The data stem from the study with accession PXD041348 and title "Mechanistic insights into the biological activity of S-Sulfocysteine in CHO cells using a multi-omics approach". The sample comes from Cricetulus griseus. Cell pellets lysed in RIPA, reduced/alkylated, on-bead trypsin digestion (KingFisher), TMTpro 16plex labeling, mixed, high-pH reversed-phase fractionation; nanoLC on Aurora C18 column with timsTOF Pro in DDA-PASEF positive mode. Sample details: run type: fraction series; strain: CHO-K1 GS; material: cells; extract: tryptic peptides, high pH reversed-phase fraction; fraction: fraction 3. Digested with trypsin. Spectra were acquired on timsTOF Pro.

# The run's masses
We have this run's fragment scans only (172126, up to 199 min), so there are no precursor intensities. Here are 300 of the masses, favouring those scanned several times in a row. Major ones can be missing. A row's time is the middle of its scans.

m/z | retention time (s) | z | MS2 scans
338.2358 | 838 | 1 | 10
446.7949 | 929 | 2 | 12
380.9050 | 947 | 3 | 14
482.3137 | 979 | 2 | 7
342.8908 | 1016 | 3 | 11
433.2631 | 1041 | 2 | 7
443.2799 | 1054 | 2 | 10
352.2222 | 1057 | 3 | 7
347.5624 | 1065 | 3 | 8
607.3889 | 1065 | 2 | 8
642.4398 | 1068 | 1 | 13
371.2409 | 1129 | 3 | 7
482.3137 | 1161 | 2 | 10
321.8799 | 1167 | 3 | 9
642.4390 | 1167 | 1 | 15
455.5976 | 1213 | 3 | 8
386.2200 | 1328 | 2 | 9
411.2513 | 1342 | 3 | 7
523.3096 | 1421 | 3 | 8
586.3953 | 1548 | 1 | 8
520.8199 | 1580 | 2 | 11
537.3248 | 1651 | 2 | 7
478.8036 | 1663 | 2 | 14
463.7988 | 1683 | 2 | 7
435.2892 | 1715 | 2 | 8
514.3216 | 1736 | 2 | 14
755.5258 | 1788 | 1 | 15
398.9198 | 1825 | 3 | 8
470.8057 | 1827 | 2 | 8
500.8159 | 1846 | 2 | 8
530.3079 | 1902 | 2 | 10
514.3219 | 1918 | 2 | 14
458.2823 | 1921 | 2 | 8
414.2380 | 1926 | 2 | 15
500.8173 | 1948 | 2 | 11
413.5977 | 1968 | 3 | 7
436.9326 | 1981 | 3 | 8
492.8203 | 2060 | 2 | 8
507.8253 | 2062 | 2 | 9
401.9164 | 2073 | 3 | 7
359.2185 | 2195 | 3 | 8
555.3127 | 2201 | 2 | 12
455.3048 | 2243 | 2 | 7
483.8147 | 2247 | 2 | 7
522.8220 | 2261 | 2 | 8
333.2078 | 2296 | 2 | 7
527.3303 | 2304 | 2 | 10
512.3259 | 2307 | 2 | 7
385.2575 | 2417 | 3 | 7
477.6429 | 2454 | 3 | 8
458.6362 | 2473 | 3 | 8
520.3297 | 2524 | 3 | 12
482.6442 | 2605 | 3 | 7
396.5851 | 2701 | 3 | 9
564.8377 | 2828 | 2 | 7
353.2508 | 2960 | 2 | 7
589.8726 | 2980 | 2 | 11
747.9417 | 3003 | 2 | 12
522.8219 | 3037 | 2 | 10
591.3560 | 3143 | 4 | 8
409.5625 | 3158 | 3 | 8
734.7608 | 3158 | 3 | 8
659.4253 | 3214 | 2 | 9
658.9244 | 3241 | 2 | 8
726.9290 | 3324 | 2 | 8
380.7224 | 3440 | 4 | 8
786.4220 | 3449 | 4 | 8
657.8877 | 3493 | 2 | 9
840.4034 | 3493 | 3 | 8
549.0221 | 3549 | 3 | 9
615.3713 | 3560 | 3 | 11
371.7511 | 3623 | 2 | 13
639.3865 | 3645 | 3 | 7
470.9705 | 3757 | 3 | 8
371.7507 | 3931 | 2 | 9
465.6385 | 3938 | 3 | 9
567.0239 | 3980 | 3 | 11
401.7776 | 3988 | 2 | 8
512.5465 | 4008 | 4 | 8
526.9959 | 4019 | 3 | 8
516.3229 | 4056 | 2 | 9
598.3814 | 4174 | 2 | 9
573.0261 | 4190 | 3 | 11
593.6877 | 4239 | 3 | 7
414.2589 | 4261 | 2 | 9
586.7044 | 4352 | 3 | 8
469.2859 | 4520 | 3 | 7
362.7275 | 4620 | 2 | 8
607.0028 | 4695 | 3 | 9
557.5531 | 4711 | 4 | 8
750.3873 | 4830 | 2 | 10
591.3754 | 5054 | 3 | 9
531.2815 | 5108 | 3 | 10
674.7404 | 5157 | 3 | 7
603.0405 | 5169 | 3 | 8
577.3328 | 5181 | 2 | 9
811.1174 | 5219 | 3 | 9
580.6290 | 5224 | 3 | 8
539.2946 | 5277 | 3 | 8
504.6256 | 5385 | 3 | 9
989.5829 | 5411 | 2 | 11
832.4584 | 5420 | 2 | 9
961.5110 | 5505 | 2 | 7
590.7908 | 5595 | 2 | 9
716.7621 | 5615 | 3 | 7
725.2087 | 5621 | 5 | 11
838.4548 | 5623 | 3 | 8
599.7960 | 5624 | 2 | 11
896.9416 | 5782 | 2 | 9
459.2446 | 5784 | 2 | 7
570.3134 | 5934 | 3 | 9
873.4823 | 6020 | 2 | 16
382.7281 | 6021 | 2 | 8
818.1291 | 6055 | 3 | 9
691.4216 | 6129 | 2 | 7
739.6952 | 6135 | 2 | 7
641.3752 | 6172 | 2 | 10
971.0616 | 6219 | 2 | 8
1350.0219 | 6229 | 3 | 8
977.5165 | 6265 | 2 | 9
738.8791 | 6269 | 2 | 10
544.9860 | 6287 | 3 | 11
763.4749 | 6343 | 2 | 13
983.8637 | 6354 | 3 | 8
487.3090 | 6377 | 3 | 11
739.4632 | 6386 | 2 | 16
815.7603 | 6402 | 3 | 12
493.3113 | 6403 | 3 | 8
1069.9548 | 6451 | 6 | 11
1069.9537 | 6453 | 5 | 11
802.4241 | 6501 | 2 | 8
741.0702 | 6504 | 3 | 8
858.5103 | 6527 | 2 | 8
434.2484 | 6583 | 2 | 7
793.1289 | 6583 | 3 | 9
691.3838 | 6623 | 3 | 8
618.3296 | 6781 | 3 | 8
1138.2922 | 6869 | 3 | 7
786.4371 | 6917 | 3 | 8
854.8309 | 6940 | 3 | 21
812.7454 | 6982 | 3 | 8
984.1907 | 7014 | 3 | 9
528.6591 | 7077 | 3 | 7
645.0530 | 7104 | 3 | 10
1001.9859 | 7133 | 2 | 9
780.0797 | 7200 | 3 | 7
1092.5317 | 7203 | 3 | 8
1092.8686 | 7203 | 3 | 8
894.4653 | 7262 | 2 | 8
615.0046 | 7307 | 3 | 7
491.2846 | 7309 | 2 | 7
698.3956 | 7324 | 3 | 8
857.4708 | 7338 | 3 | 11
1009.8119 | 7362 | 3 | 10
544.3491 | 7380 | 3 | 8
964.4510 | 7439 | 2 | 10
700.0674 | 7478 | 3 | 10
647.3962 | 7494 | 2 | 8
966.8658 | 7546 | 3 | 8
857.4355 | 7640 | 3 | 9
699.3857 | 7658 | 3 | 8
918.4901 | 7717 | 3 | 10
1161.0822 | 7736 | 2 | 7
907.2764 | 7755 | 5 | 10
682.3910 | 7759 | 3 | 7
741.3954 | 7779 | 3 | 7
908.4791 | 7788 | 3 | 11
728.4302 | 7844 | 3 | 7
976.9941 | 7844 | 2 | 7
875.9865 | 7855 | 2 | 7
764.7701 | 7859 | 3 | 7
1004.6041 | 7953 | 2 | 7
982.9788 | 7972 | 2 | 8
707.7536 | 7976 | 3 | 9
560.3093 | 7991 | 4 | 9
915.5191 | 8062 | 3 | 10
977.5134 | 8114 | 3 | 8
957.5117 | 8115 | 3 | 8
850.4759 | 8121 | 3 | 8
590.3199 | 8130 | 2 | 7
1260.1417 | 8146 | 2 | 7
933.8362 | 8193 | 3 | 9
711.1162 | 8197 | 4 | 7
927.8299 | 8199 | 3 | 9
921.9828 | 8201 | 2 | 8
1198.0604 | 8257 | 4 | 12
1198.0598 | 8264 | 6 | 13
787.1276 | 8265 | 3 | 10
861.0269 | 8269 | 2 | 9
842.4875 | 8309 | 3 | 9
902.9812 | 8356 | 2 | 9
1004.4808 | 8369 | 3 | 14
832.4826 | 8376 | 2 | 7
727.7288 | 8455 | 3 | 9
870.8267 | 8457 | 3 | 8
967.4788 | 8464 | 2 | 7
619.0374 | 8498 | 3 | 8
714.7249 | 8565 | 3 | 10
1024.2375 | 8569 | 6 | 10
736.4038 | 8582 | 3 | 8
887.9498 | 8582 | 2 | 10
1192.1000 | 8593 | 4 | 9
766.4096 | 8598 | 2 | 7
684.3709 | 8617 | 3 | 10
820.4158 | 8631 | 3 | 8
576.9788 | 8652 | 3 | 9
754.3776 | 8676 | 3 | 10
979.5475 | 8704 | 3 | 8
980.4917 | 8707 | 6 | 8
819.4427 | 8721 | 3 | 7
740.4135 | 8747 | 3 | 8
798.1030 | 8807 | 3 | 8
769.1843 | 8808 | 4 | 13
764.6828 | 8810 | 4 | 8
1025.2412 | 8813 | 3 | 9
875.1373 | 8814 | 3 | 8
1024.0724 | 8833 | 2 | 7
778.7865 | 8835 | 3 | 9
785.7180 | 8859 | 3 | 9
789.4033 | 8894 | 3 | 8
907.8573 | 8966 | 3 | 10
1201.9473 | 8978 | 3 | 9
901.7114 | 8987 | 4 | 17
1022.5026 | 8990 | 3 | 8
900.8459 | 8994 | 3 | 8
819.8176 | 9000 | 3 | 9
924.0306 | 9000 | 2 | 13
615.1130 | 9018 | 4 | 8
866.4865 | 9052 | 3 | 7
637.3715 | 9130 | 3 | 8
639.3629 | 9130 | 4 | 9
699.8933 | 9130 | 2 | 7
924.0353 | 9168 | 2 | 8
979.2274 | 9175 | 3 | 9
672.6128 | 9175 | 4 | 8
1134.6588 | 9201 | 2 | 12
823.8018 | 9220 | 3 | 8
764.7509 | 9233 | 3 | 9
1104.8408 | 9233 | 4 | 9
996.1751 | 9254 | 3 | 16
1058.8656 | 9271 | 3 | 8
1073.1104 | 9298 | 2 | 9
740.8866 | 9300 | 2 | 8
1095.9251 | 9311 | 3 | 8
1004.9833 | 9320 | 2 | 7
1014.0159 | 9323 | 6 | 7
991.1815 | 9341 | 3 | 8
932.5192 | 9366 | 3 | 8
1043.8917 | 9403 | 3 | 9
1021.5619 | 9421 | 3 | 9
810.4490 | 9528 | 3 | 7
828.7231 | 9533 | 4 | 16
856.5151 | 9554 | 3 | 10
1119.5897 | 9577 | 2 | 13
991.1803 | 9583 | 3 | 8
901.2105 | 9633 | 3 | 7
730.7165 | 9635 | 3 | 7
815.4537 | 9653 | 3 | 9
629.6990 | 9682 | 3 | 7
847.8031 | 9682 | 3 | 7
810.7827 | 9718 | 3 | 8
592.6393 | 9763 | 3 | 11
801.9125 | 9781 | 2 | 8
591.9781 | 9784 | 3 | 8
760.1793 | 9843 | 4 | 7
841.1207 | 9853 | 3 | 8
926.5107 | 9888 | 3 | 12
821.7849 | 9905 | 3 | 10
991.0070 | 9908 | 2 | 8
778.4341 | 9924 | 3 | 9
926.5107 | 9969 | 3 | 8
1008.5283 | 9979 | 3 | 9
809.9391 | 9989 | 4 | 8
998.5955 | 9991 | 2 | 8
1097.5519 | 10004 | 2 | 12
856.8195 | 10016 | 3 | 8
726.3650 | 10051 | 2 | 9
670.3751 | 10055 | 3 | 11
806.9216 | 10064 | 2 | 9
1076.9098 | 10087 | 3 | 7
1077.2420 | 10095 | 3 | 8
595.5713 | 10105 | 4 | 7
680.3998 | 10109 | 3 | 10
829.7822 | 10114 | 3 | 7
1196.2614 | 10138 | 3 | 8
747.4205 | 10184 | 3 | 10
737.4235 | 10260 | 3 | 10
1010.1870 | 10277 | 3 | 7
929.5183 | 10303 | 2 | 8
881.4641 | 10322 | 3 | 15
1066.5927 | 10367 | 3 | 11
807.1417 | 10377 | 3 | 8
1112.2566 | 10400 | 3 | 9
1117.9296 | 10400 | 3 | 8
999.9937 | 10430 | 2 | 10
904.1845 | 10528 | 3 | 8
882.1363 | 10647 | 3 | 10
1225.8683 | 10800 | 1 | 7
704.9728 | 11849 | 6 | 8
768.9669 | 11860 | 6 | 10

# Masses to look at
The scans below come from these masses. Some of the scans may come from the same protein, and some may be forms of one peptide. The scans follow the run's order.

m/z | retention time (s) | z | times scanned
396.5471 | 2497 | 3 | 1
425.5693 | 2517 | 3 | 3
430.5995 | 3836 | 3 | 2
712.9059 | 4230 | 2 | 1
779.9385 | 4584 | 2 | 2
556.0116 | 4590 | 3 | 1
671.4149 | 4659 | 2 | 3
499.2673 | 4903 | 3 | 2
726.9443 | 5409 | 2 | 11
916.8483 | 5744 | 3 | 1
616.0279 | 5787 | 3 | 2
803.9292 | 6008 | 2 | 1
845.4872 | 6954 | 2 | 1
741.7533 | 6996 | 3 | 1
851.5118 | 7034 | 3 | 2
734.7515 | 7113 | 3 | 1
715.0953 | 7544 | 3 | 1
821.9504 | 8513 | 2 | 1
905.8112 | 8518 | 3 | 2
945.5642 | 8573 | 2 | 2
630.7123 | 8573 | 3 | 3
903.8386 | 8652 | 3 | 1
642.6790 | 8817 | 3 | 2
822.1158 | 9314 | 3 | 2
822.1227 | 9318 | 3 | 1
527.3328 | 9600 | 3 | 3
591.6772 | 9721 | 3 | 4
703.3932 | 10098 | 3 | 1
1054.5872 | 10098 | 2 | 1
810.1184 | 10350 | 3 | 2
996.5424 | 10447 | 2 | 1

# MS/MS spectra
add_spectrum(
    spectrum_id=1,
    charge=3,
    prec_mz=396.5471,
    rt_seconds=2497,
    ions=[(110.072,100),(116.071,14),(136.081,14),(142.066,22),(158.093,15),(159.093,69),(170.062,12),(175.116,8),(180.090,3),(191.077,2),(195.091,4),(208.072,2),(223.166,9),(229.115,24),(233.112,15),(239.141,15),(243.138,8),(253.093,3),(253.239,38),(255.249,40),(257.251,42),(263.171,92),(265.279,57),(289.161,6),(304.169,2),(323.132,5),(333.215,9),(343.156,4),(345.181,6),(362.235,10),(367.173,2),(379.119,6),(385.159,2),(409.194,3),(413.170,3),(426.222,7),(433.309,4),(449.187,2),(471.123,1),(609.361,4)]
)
Matches:
1. [+304.2071]-GVWDHGGR	90%
Protein: Zinc finger protein 330 (ZNF330, O70524)
Assigned peaks: 110.07 = immonium H; 159.09 = immonium W; 158.09 = y1-NH3; 362.24 = b1; 175.12 = y1; 426.22 = y4; 289.16 = y3; 433.31 = a2; 409.19 = y4-NH3

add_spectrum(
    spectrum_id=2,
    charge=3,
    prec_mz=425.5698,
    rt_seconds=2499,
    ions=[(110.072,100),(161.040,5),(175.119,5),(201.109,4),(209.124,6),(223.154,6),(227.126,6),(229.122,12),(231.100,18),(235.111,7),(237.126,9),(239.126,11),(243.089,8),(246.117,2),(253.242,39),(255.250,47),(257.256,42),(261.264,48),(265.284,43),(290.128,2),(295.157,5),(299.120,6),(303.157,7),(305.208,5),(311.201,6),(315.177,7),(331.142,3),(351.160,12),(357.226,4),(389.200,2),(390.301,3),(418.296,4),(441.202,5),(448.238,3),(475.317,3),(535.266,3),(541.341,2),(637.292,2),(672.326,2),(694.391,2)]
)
Matches:
1. [+304.2071]-LGQHSC[+57.0215]LR	98%
Protein: Zinc finger protein 330 (ZNF330, O70524)
Assigned peaks: 110.07 = immonium H; 175.12 = y1; 418.30 = b1; 390.30 = a1; 535.27 = y4; 475.32 = b2; 448.24 = y3; 672.33 = y5

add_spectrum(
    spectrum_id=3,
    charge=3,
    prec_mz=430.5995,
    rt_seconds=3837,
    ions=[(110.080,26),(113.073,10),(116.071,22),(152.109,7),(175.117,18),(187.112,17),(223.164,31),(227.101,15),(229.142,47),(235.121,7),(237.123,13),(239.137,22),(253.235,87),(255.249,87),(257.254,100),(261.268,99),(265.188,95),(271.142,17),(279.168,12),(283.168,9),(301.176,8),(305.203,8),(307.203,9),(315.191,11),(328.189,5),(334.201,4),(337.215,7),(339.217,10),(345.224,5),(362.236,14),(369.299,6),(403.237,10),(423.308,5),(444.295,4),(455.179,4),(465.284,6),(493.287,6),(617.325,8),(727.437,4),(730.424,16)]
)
Matches:
1. [+304.2071]-RVLVDVER	90%
Protein: U1 small nuclear ribonucleoprotein 70 kDa (Snrnp70, G3HZY5)
Assigned peaks: 175.12 = y1; 403.24 = y3; 617.33 = y5

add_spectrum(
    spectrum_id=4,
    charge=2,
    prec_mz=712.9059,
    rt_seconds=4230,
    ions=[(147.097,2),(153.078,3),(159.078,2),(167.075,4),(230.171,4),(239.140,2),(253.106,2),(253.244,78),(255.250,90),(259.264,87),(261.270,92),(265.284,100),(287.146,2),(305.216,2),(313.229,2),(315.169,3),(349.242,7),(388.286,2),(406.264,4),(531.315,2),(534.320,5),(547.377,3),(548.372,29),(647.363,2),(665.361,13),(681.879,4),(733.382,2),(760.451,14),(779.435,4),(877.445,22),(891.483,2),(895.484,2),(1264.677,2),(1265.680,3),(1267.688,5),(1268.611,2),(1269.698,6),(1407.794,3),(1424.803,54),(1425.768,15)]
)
Matches:
1. [+304.2071]-TQMPDPK[+304.2071]	90%
Protein: Zinc finger protein 706 (Znf706, A0A8C2LW66)
Assigned peaks: 1424.80 = precursor; 548.37 = y2; 877.45 = b5; 760.45 = y4; 665.36 = b3; 534.32 = b2; 406.26 = b1; 305.22 = tag ion

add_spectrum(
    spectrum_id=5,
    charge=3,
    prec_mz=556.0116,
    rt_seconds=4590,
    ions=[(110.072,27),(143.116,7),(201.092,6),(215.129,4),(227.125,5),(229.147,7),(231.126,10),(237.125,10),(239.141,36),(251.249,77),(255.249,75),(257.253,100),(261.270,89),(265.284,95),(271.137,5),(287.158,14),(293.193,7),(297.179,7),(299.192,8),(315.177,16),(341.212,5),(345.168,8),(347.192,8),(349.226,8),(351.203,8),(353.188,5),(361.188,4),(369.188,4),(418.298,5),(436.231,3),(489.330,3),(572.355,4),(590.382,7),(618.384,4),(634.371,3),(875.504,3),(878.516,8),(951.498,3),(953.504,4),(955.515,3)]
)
Matches:
1. [+304.2071]-LAEAAVAEK[+304.2071]R	85%
Protein: Integrator complex subunit 1 (H671_4g13127, A0A061I5S7)
Assigned peaks: 590.38 = a3; 418.30 = b1; 618.38 = b3; 489.33 = b2

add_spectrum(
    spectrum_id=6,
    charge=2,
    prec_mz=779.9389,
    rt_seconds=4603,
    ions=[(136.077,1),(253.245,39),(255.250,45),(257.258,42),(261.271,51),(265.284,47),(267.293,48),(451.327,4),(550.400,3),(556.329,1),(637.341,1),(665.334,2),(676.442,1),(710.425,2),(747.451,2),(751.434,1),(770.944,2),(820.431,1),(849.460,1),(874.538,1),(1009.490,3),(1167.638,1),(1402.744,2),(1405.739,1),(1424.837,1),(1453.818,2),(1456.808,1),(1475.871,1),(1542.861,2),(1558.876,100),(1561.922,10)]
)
Matches:
1. [+304.2071]-SEGSLAC[+57.0215]VK[+304.2071]	90%
Protein: Exocyst complex component 2 (Exoc2, G3GWX0)
Assigned peaks: 1558.88 = precursor; 451.33 = y1; 1009.49 = b7; 710.43 = y3; 665.33 = b4; 770.94 = precursor-H2O^2; 849.46 = b6; 1167.64 = y8

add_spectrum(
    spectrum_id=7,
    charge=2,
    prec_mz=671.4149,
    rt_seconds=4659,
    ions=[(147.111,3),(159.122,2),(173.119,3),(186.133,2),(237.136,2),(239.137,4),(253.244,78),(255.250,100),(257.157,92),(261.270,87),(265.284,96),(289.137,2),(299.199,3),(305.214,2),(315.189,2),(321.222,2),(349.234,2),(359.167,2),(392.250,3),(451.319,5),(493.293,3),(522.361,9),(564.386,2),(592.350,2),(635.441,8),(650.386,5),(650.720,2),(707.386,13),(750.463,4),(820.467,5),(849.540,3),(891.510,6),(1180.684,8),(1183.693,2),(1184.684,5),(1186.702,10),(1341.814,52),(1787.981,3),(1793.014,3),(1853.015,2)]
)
Matches:
1. [+304.2071]-STVDLAK[+304.2071]	90%
Protein: Zinc finger protein 330 (ZNF330, O70524)
Assigned peaks: 1341.81 = precursor; 707.39 = b4; 522.36 = y2; 635.44 = y3; 891.51 = b6; 820.47 = b5; 451.32 = y1; 750.46 = y4; 493.29 = b2; 849.54 = y5; 392.25 = b1; 305.21 = tag ion

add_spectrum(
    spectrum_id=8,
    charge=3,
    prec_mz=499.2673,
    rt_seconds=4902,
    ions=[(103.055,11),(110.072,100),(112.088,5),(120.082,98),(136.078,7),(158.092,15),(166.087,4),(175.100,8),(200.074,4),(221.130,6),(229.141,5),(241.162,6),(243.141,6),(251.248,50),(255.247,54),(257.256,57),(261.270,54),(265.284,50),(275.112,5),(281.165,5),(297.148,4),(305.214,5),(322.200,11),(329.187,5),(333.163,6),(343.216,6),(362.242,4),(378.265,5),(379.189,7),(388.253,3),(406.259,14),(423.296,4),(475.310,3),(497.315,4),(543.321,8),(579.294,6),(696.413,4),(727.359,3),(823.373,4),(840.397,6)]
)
Matches:
1. [+304.2071]-THLNFQEFR	95%
Protein: Integrator complex subunit 1 (H671_4g13127, A0A061I5S7)
Assigned peaks: 110.07 = immonium H; 120.08 = immonium F; 158.09 = y1-NH3; 406.26 = b1; 543.32 = b2; 579.29 = y4; 840.40 = y6; 112.09 = immonium R-NH3; 305.21 = tag ion; 378.27 = a1; 823.37 = y6-NH3

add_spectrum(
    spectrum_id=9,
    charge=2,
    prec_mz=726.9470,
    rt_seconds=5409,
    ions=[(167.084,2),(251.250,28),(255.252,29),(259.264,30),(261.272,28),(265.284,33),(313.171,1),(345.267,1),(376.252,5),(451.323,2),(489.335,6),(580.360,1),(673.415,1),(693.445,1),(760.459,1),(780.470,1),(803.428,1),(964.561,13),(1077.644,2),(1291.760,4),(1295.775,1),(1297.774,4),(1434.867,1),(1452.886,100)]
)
Matches:
1. [+304.2071]-AISPSIK[+304.2071]E	90%
Protein: Integrator complex subunit 1 (H671_4g13127, A0A061I5S7)
Assigned peaks: 1452.89 = precursor; 964.56 = y6; 489.34 = b2; 376.25 = b1; 1077.64 = y7; 693.45 = y3; 760.46 = b5; 580.36 = y2; 673.42 = b4; 780.47 = y4

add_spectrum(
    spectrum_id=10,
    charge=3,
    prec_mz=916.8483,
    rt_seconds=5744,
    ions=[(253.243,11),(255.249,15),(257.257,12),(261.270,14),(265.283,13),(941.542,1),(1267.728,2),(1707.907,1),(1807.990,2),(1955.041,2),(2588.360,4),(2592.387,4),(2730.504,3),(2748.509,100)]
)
Matches:
1. [+304.2071]-GVVDC[+57.0215]K[+304.2071]PGEASVFQQSK[+304.2071]	60%
Protein: Exocyst complex component 2 (Exoc2, G3GWX0), if the peptide is right
Assigned peaks: 2748.51 = precursor; 1267.73 = b6; 1807.99 = b12; 1955.04 = b13; 941.54 = y5

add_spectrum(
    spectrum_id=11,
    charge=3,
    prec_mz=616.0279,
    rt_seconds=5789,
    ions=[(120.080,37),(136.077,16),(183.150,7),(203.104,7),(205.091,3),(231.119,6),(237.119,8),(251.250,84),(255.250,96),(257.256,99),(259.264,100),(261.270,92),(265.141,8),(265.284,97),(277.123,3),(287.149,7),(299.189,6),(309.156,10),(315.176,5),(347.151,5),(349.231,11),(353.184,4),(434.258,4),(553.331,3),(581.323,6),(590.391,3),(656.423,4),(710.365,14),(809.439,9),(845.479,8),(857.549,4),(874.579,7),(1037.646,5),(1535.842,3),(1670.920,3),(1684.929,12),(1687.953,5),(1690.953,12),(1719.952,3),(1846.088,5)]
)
Matches:
1. [+304.2071]-EFEVYGPIK[+304.2071]R	90%
Protein: U1 small nuclear ribonucleoprotein 70 kDa (Snrnp70, G3HZY5)
Assigned peaks: 120.08 = immonium F; 136.08 = immonium Y; 710.37 = b3; 809.44 = b4; 874.58 = y5; 581.32 = b2; 1037.65 = y6; 434.26 = b1; 857.55 = y5-NH3; 590.39 = y2-NH3; 553.33 = a2

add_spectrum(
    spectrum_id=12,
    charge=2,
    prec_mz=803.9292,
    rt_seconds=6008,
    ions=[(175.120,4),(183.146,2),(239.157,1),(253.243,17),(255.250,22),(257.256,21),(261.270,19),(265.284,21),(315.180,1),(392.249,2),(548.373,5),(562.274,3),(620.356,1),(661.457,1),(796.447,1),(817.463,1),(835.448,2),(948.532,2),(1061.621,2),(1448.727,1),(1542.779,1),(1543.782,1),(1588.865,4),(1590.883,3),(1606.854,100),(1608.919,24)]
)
Matches:
1. [+304.2071]-SPISQLDC[+57.0215]LNR	90%
Protein: Transducin-like enhancer of split 3 (Tle3, A0A8C2N491)
Assigned peaks: 1606.85 = precursor; 175.12 = y1; 562.27 = y4; 392.25 = b1; 817.46 = b5

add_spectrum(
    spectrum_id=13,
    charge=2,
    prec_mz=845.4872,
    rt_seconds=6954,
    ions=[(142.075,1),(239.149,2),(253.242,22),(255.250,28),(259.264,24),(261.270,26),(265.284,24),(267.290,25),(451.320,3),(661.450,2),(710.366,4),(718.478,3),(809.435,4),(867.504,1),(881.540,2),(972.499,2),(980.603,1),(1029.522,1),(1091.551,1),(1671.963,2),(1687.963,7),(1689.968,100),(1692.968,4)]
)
Compared with scan 11, the neutral mass is about 156.10 Da lighter. Recurring here: that scan's b3 and b4. Shifted by that mass: scan 11's y5 to 718.48 (y4 here), y6 to 881.54 (y5 here).
Matches:
1. [+304.2071]-EFEVYGPIK[+304.2071]	90%
Protein: U1 small nuclear ribonucleoprotein 70 kDa (Snrnp70, G3HZY5)
Assigned peaks: 1689.97 = precursor; 809.44 = b4; 710.37 = b3; 718.48 = y4; 451.32 = y1; 881.54 = y5; 661.45 = y3; 972.50 = b5; 1029.52 = b6; 980.60 = y6

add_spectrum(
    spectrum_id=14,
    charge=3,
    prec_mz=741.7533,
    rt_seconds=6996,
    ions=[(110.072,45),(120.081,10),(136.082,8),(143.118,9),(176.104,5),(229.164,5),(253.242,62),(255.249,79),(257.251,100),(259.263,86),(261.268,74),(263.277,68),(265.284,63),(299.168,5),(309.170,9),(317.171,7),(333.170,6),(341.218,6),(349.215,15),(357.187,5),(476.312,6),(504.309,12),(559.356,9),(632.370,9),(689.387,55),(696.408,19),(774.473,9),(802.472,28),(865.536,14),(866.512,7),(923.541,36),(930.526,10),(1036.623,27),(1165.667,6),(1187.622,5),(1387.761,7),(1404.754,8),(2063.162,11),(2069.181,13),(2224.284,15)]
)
Matches:
1. [+304.2071]-QAQGLQQELGGLHSALLR	99%
Protein: Integrator complex subunit 2 (Ints2, A0A061I0S4)
Assigned peaks: 689.39 = b4; 110.07 = immonium H; 923.54 = y9; 802.47 = b5; 1036.62 = y10; 696.41 = y6; 504.31 = b2; 930.53 = b6; 632.37 = b3; 774.47 = a5; 559.36 = y5; 1404.75 = y13-NH3; 866.51 = y8; 476.31 = a2; 341.22 = int(LGGL); 1165.67 = y11; 1187.62 = b8; 299.17 = int(QGL)

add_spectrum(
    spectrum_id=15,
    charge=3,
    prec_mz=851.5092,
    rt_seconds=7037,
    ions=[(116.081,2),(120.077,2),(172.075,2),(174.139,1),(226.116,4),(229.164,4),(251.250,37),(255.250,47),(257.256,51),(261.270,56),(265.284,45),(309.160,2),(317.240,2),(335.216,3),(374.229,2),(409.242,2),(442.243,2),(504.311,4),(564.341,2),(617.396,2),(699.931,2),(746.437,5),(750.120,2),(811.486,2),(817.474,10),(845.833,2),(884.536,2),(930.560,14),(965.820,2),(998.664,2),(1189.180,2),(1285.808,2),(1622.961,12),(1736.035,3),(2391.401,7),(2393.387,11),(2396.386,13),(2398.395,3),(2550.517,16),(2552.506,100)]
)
Matches:
1. [+304.2071]-QALEALPQLASGADK[+304.2071]K[+304.2071]	90%
Protein: Exocyst complex component 2 (Exoc2, G3GWX0)
Assigned peaks: 930.56 = b6; 1622.96 = y10; 817.47 = b5; 746.44 = b4; 504.31 = b2; 845.83 = precursor-NH3^3; 617.40 = b3

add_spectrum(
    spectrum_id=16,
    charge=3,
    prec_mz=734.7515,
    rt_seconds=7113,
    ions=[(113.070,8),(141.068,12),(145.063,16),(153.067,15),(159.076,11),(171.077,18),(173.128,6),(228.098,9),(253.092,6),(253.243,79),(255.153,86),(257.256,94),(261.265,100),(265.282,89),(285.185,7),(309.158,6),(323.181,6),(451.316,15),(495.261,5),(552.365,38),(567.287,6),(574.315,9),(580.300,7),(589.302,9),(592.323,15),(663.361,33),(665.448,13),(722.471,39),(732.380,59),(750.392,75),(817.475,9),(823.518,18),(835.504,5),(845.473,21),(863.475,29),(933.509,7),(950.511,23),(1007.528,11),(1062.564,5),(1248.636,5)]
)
Matches:
1. [+304.2071]-DATASLSGTSALTGLTK[+304.2071]	99%
Protein: Integrator complex subunit 1 (H671_4g13127, A0A061I5S7)
Assigned peaks: 750.39 = b5; 732.38 = b5-H2O; 722.47 = y4; 552.37 = y2; 663.36 = b4; 863.48 = b6; 950.51 = b7; 845.47 = b6-H2O; 823.52 = y5; 451.32 = y1; 592.32 = b3; 665.45 = y3; 1007.53 = b8; 574.32 = b3-H2O; 1248.64 = b11-H2O

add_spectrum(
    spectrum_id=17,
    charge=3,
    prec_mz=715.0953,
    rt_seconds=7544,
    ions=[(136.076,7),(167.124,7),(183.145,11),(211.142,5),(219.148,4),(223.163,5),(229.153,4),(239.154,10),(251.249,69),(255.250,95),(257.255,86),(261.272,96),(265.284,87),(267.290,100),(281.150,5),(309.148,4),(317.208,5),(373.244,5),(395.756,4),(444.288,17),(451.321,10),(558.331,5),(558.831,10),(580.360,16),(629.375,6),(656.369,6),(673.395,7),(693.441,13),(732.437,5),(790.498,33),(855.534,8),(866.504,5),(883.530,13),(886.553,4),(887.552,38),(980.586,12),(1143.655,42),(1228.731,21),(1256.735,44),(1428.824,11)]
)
Matches:
1. [+304.2071]-PRDPIPYLPPLEK[+304.2071]	99%
Protein: U1 small nuclear ribonucleoprotein 70 kDa (Snrnp70, G3HZY5)
Assigned peaks: 1256.74 = b8; 1143.66 = b7; 887.55 = y5; 790.50 = y4; 1228.73 = a8; 444.29 = y5^2; 580.36 = y2; 693.44 = y3; 883.53 = b5; 980.59 = b6; 451.32 = y1; 855.53 = a5; 136.08 = immonium Y; 673.40 = b3; 656.37 = b3-NH3; 866.50 = b5-NH3; 395.76 = y4^2

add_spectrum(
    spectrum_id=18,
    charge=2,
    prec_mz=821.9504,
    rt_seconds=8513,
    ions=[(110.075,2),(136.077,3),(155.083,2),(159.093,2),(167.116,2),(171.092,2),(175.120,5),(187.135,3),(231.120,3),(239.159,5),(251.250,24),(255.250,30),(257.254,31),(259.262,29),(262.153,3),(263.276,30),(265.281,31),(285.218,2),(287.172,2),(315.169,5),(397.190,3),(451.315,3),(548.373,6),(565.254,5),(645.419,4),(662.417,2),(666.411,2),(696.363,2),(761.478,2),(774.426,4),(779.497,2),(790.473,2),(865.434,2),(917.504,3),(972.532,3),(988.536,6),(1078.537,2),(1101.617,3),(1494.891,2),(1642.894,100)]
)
Matches:
1. [+304.2071]-FITLLADTSDSR	90%
Protein: Integrator complex subunit 1 (H671_4g13127, A0A061I5S7)
Assigned peaks: 1642.89 = precursor; 175.12 = y1; 565.25 = y5; 262.15 = y2; 666.41 = b3; 779.50 = b4; 761.48 = b4-H2O; 1078.54 = y10

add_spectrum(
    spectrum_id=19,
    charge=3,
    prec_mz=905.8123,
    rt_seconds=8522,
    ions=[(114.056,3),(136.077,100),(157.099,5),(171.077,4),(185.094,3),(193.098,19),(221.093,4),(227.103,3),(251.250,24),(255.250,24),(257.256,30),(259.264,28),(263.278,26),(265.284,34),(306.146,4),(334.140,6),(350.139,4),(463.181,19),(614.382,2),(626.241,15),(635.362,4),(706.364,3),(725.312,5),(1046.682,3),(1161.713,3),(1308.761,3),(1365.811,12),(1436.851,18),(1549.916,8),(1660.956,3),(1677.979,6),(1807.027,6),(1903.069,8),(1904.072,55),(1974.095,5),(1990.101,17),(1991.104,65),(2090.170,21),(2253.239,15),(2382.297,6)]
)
Matches:
1. [+42.0106]-AGYEYVSPEQLAGFDK[+304.2071]YK[+304.2071]	99%
Protein: Ethanolaminephosphotransferase 1 (Selenoi, A0A9J7HWM3)
Assigned peaks: 136.08 = immonium Y; 1991.10 = y12; 1904.07 = y11; 2090.17 = y13; 463.18 = b4; 193.10 = int(GY-CO); 1436.85 = y7; 626.24 = b5; 2253.24 = y14; 1365.81 = y6; 1549.92 = y8; 334.14 = b3; 2382.30 = y15; 1807.03 = y10; 1677.98 = y9; 725.31 = b6; 1974.10 = y12-NH3; 306.15 = a3; 171.08 = b2; 221.09 = int(GY); 1161.71 = y4; 1660.96 = y9-NH3; 1308.76 = y5; 1046.68 = y3; 227.10 = int(PE); 114.06 = b1; 614.38 = y2

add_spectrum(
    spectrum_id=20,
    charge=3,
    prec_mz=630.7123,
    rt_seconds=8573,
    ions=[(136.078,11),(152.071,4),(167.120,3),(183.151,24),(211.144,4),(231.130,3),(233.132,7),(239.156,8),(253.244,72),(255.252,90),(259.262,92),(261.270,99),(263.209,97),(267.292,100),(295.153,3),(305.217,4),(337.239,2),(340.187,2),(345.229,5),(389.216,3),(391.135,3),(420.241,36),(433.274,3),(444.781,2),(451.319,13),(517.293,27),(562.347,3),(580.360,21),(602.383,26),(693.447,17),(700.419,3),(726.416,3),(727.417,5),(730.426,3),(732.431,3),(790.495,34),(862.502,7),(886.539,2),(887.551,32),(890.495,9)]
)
Relative to scan 17, the neutral mass is about 253.15 Da lighter. Recurring here: scan 17's y1, y2, y3, y4 and y5. Shifted by that mass: that scan's b3 to 420.24 (b1 here), b7 to 890.50 (b5 here).
Matches:
1. [+304.2071]-DPIPYLPPLEK[+304.2071]	99%
Protein: U1 small nuclear ribonucleoprotein 70 kDa (Snrnp70, G3HZY5)
Assigned peaks: 420.24 = b1; 790.50 = y4; 887.55 = y5; 517.29 = b2; 602.38 = a3; 580.36 = y2; 693.45 = y3; 451.32 = y1; 136.08 = immonium Y; 890.50 = b5; 862.50 = a5; 562.35 = y2-H2O; 340.19 = int(PLE)

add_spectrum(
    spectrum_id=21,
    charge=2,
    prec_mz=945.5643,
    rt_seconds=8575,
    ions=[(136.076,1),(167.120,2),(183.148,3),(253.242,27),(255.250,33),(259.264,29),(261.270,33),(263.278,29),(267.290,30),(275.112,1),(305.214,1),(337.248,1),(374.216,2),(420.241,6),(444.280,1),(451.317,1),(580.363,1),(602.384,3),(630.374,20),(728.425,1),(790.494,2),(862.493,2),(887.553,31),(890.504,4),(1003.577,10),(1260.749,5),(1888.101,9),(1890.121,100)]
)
The same neutral mass as scan 20, in a different charge state and at about the same time. The peaks in common include that scan's b1, b5, y1, y2, y4 and y5.
Matches:
1. [+304.2071]-DPIPYLPPLEK[+304.2071]	99%
Protein: U1 small nuclear ribonucleoprotein 70 kDa (Snrnp70, G3HZY5)
Assigned peaks: 1890.12 = precursor; 887.55 = y5; 630.37 = b3; 1003.58 = b6; 420.24 = b1; 1260.75 = y8; 890.50 = b5; 602.38 = a3; 790.49 = y4; 862.49 = a5; 444.28 = y5^2; 580.36 = y2; 136.08 = immonium Y; 451.32 = y1; 305.21 = tag ion

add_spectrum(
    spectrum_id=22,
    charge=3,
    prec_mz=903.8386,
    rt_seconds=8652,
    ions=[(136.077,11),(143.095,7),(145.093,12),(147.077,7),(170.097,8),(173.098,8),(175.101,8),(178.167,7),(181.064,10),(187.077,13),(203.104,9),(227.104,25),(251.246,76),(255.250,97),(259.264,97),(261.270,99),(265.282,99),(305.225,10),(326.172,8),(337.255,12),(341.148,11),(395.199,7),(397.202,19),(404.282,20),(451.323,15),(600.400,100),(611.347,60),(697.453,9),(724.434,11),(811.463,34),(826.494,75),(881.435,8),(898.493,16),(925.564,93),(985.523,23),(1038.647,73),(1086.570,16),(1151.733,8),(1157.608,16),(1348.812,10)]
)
Matches:
1. [+304.2071]-VPVPEVLLQSEGATSSSIC[+57.0215]K[+304.2071]	99%
Protein: Integrator complex subunit 1 (H671_4g13127, A0A061I5S7)
Assigned peaks: 600.40 = b3; 925.56 = b6; 826.49 = b5; 1038.65 = b7; 611.35 = y2; 811.46 = y4; 985.52 = y6; 404.28 = b1; 1157.61 = y8; 1086.57 = y7; 898.49 = y5; 724.43 = y3; 1348.81 = b10-H2O; 697.45 = b4; 326.17 = int(VPE); 1151.73 = b8

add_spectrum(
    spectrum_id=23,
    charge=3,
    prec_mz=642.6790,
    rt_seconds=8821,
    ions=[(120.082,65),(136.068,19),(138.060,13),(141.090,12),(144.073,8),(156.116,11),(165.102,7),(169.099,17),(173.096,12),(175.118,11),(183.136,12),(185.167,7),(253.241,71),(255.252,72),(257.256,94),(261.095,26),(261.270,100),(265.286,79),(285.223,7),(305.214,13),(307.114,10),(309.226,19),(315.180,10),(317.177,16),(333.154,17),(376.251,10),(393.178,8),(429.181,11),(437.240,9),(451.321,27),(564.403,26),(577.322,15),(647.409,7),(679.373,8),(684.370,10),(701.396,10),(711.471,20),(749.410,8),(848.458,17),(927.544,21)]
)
Matches:
1. [+304.2071]-ASNTADTLFQEVLGR	90%
Protein: Exocyst complex component 2 (Exoc2, G3GWX0)
Assigned peaks: 120.08 = immonium F; 848.46 = y7; 577.32 = b3; 305.21 = tag ion; 175.12 = y1; 376.25 = b1; 684.37 = y6-NH3; 701.40 = y6; 749.41 = b5

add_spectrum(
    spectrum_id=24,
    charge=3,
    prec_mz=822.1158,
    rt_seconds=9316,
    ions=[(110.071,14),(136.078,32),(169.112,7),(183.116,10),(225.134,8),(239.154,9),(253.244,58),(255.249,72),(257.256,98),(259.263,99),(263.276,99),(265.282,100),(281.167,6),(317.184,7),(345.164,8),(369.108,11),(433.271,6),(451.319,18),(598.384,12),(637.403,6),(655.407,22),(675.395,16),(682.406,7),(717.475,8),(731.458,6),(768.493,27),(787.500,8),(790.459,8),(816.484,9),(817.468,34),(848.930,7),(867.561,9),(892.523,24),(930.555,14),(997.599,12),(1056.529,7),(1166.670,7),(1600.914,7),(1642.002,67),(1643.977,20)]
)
Matches:
1. [+304.2071]-QELAAIC[+57.0215]YETNVLGFK[+304.2071]	99%
Protein: Tubby-like protein (Tulp3, A0A8C2M6Q0)
Assigned peaks: 817.47 = b5; 136.08 = immonium Y; 768.49 = y4; 655.41 = y3; 451.32 = y1; 675.40 = b3; 930.56 = b6; 598.38 = y2; 867.56 = y5; 433.27 = b1

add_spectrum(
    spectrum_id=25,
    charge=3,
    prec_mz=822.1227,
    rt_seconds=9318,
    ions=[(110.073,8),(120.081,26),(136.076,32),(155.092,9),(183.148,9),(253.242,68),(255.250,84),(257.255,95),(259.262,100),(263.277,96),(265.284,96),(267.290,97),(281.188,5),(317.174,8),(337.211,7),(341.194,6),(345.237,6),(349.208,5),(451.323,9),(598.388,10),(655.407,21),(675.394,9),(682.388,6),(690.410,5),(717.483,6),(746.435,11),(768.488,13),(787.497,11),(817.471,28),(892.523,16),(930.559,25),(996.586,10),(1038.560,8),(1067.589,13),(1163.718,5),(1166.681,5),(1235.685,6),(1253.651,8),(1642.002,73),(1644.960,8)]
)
The same precursor as scan 24 and at about the same time. Shared peaks include that scan's b3, b5, b6, y1, y2, y3 and y4.
Matches:
1. [+304.2071]-QELAAIC[+57.0215]YETNVLGFK[+304.2071]	99%
Protein: Tubby-like protein (Tulp3, A0A8C2M6Q0)
Assigned peaks: 136.08 = immonium Y; 817.47 = b5; 120.08 = immonium F; 930.56 = b6; 655.41 = y3; 768.49 = y4; 746.44 = b4; 598.39 = y2; 675.39 = b3; 451.32 = y1; 1253.65 = b8

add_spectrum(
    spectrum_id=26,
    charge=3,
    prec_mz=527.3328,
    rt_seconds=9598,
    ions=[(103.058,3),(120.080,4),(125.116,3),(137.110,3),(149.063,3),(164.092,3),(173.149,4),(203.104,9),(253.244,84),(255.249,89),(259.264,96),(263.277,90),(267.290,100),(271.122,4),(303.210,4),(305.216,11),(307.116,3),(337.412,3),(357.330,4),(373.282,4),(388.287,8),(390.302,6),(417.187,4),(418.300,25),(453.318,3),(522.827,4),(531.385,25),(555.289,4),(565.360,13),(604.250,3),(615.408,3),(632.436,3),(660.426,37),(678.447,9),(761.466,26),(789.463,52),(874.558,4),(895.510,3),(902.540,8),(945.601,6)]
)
Matches:
1. [+304.2071]-LLEELLNK[+304.2071]	98%
Protein: Exocyst complex component 2 (Exoc2, G3GWX0)
Assigned peaks: 789.46 = b4; 660.43 = b3; 531.39 = b2; 418.30 = b1; 565.36 = y2; 305.22 = tag ion; 678.45 = y3; 902.54 = b5; 390.30 = a1; 874.56 = a5; 632.44 = a3

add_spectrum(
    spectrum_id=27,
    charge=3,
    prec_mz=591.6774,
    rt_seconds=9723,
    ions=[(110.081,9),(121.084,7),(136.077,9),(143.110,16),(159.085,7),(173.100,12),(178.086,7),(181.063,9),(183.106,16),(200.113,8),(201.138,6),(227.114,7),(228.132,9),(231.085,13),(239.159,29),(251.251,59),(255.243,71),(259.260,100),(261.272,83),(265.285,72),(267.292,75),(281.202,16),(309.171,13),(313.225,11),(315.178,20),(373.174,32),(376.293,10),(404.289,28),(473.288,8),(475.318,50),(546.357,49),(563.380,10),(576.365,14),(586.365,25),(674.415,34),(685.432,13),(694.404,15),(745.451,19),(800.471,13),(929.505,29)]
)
Matches:
1. [+304.2071]-VAAQAVEDVLNIAR	99%
Protein: NAD kinase 2, mitochondrial (Nadk2, A0A9J7FGU6)
Assigned peaks: 475.32 = b2; 546.36 = b3; 674.42 = b4; 929.51 = y8; 404.29 = b1; 586.37 = y5; 745.45 = b5; 800.47 = y7; 685.43 = y6; 376.29 = a1; 473.29 = y4

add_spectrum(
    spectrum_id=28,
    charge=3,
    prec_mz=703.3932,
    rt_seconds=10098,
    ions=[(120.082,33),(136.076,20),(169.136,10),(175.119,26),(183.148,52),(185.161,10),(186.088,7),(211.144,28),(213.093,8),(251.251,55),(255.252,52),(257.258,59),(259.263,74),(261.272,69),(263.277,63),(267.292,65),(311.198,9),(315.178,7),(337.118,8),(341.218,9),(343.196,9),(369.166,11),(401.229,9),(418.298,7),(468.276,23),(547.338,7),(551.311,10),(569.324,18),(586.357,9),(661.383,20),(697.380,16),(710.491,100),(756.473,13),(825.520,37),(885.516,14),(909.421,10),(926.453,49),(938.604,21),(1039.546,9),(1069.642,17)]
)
Matches:
1. [+304.2071]-YTQNDLMIDPLIVLR	99%
Protein: Integrator complex subunit 2 (Ints2, A0A061I0S4)
Assigned peaks: 710.49 = y6; 926.45 = b5; 825.52 = y7; 175.12 = y1; 468.28 = b1; 938.60 = y8; 136.08 = immonium Y; 569.32 = b2; 1069.64 = y9; 697.38 = b3; 551.31 = b2-H2O; 909.42 = b5-NH3; 1039.55 = b6

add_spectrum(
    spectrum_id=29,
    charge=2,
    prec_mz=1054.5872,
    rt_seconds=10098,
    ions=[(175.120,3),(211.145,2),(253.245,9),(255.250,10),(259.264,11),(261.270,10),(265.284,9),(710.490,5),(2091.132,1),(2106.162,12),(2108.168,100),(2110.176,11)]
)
Matches:
1. [+304.2071]-YTQNDLMIDPLIVLR	60%
Protein: Integrator complex subunit 2 (Ints2, A0A061I0S4), if the peptide is right
Assigned peaks: 2108.17 = precursor; 710.49 = y6; 175.12 = y1

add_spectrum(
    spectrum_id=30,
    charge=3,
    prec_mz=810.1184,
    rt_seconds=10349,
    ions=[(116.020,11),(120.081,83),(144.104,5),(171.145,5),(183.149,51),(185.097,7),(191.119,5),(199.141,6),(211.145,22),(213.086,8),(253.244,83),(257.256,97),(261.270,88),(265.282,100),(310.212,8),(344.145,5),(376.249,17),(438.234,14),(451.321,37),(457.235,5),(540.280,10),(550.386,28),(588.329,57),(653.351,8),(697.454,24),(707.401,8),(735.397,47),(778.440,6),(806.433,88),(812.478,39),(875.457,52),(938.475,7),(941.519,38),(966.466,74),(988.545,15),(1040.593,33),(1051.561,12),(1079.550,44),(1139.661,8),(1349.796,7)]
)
Matches:
1. [+304.2071]-APDFAC[+57.0215]LPLVVEDFVK[+304.2071]	99%
Protein: Parkinson disease 7 domain-containing protein 1 (H671_3g9882, A0A061IEP5)
Assigned peaks: 806.43 = b5; 120.08 = immonium F; 966.47 = b6; 588.33 = b3; 183.15 = int(LP-CO); 735.40 = b4; 1079.55 = b7; 812.48 = y4; 941.52 = y5; 451.32 = y1; 1040.59 = y6; 550.39 = y2; 697.45 = y3; 211.15 = int(LP); 376.25 = b1; 653.35 = int(PLVVED); 310.21 = int(PLV); 213.09 = int(PD); 707.40 = a4; 1139.66 = y7; 938.48 = a6; 1349.80 = y9; 778.44 = a5; 344.15 = int(VED)

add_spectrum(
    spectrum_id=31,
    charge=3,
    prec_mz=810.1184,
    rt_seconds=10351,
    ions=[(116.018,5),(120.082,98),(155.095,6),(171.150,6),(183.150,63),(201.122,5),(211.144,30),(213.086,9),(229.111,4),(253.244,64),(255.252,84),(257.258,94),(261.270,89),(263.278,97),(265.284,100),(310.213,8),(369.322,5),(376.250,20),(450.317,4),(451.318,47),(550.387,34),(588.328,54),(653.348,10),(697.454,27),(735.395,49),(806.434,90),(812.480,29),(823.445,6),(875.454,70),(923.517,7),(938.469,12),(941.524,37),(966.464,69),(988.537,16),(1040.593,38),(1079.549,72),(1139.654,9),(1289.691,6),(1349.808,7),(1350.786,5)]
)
Same precursor as scan 30 and at about the same time. Recurring here: scan 30's b7, y1, y2, y3, y4, y5, y6 and y7.
Matches:
1. [+304.2071]-APDFAC[+57.0215]LPLVVEDFVK[+304.2071]	99%
Protein: Parkinson disease 7 domain-containing protein 1 (H671_3g9882, A0A061IEP5)
Assigned peaks: 120.08 = immonium F; 806.43 = b5; 1079.55 = b7; 966.46 = b6; 183.15 = int(LP-CO); 588.33 = b3; 735.40 = b4; 451.32 = y1; 1040.59 = y6; 941.52 = y5; 550.39 = y2; 211.14 = int(LP); 812.48 = y4; 697.45 = y3; 376.25 = b1; 938.47 = a6; 653.35 = int(PLVVED); 213.09 = int(PD); 1139.65 = y7; 310.21 = int(PLV); 923.52 = y5-H2O; 1289.69 = b9

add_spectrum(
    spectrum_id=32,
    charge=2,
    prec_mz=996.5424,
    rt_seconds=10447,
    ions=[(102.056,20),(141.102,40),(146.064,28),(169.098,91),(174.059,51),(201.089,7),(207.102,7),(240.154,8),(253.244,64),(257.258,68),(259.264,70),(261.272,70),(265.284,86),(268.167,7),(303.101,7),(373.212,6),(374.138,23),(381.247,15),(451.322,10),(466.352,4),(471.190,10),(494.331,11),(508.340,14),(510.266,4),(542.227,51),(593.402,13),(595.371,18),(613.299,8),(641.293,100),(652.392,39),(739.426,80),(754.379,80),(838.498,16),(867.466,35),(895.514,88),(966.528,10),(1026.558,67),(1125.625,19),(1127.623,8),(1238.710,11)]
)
Matches:
1. [+42.0106]-MEAPAVLLVMGVSGSGK[+304.2071]	99%
Protein: Gluconokinase (LOC103158792, A0A9J7GXJ3)
Assigned peaks: 641.29 = b6; 169.10 = int(AP); 895.51 = y7; 739.43 = y5; 754.38 = b7; 1026.56 = y8; 174.06 = b1; 542.23 = b5; 141.10 = int(AP-CO); 652.39 = y4; 867.47 = b8; 146.06 = a1; 374.14 = b3; 102.06 = immonium E; 1125.63 = y9; 595.37 = y3; 838.50 = y6; 381.25 = int(PAVL); 508.34 = y2; 593.40 = int(PAVLLV); 1238.71 = y10; 494.33 = int(PAVLL); 451.32 = y1; 966.53 = b9; 471.19 = b4; 613.30 = a6; 303.10 = b2; 268.17 = int(PAV)

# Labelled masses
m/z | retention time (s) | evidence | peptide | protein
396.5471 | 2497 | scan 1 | [+304.2071]-GVWDHGGR | ZNF330
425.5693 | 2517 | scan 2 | [+304.2071]-LGQHSC[+57.0215]LR | ZNF330
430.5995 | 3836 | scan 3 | [+304.2071]-RVLVDVER | Snrnp70
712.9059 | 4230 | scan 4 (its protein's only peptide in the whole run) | [+304.2071]-TQMPDPK[+304.2071] | Znf706 (rests on one peptide)
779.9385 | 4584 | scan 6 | [+304.2071]-SEGSLAC[+57.0215]VK[+304.2071] | Exoc2
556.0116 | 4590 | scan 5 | [+304.2071]-LAEAAVAEK[+304.2071]R | Integrator complex subunit 1 (A0A061I5S7)
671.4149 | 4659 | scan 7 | [+304.2071]-STVDLAK[+304.2071] | ZNF330
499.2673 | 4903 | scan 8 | [+304.2071]-THLNFQEFR | Integrator complex subunit 1 (A0A061I5S7)
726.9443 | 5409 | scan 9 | [+304.2071]-AISPSIK[+304.2071]E | Integrator complex subunit 1 (A0A061I5S7)
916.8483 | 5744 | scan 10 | [+304.2071]-GVVDC[+57.0215]K[+304.2071]PGEASVFQQSK[+304.2071] (uncertain) | Exoc2, if the peptide is right
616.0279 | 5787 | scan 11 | [+304.2071]-EFEVYGPIK[+304.2071]R | Snrnp70
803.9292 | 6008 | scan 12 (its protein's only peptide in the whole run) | [+304.2071]-SPISQLDC[+57.0215]LNR | Tle3 (rests on one peptide)
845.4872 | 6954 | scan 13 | [+304.2071]-EFEVYGPIK[+304.2071] | Snrnp70
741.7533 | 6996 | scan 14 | [+304.2071]-QAQGLQQELGGLHSALLR | Ints2
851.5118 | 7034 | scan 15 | [+304.2071]-QALEALPQLASGADK[+304.2071]K[+304.2071] | Exoc2
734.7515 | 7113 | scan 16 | [+304.2071]-DATASLSGTSALTGLTK[+304.2071] | Integrator complex subunit 1 (A0A061I5S7)
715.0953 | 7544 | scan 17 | [+304.2071]-PRDPIPYLPPLEK[+304.2071] | Snrnp70
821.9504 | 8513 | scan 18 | [+304.2071]-FITLLADTSDSR | Integrator complex subunit 1 (A0A061I5S7)
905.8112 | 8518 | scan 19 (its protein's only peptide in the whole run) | [+42.0106]-AGYEYVSPEQLAGFDK[+304.2071]YK[+304.2071] | Selenoi (rests on one peptide)
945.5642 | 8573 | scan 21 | [+304.2071]-DPIPYLPPLEK[+304.2071] | Snrnp70
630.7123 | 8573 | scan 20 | [+304.2071]-DPIPYLPPLEK[+304.2071] | Snrnp70
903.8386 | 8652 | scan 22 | [+304.2071]-VPVPEVLLQSEGATSSSIC[+57.0215]K[+304.2071] | Integrator complex subunit 1 (A0A061I5S7)
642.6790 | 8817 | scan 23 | [+304.2071]-ASNTADTLFQEVLGR | Exoc2
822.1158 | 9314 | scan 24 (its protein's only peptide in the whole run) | [+304.2071]-QELAAIC[+57.0215]YETNVLGFK[+304.2071] | Tulp3 (rests on one peptide)
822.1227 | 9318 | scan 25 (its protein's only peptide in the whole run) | [+304.2071]-QELAAIC[+57.0215]YETNVLGFK[+304.2071] | Tulp3 (rests on one peptide)
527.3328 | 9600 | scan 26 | [+304.2071]-LLEELLNK[+304.2071] | Exoc2
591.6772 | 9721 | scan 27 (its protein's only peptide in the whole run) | [+304.2071]-VAAQAVEDVLNIAR | Nadk2 (rests on one peptide)
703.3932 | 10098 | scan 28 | [+304.2071]-YTQNDLMIDPLIVLR | Ints2
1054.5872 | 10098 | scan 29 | [+304.2071]-YTQNDLMIDPLIVLR (uncertain) | Ints2, if the peptide is right
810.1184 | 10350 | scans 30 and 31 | [+304.2071]-APDFAC[+57.0215]LPLVVEDFVK[+304.2071] | Parkinson disease 7 domain-containing protein 1 (A0A061IEP5)
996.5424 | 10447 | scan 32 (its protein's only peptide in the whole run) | [+42.0106]-MEAPAVLLVMGVSGSGK[+304.2071] | Gluconokinase (A0A9J7GXJ3) (rests on one peptide)

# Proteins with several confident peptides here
- Scans 1, 2 and 7: 3 peptides of Zinc finger protein 330 (ZNF330, O70524). These scans cover residues 27-33, 135-142 and 181-188 of its 317 residues.
- Scans 3, 11, 13, 17, 20 and 21: 5 peptides of U1 small nuclear ribonucleoprotein 70 kDa (Snrnp70, G3HZY5). These scans cover residues 15-27, 122-131 and 173-180 of its 445 residues.
- Scans 5, 8, 9, 16, 18 and 22: 6 peptides of Integrator complex subunit 1 (H671_4g13127, A0A061I5S7). These scans cover residues 60-76, 92-109, 1861-1880, 1888-1899 and 1938-1946 of its 2236 residues.
- Scans 6, 15, 23 and 26: 4 peptides of Exocyst complex component 2 (Exoc2, G3GWX0). These scans cover residues 198-206, 249-263 and 879-902 of its 924 residues. Scan 10 may belong here too.
- Scans 14 and 28: 2 peptides of Integrator complex subunit 2 (Ints2, A0A061I0S4). These scans cover residues 708-725 and 861-875 of its 1218 residues. Scan 29 may belong here too.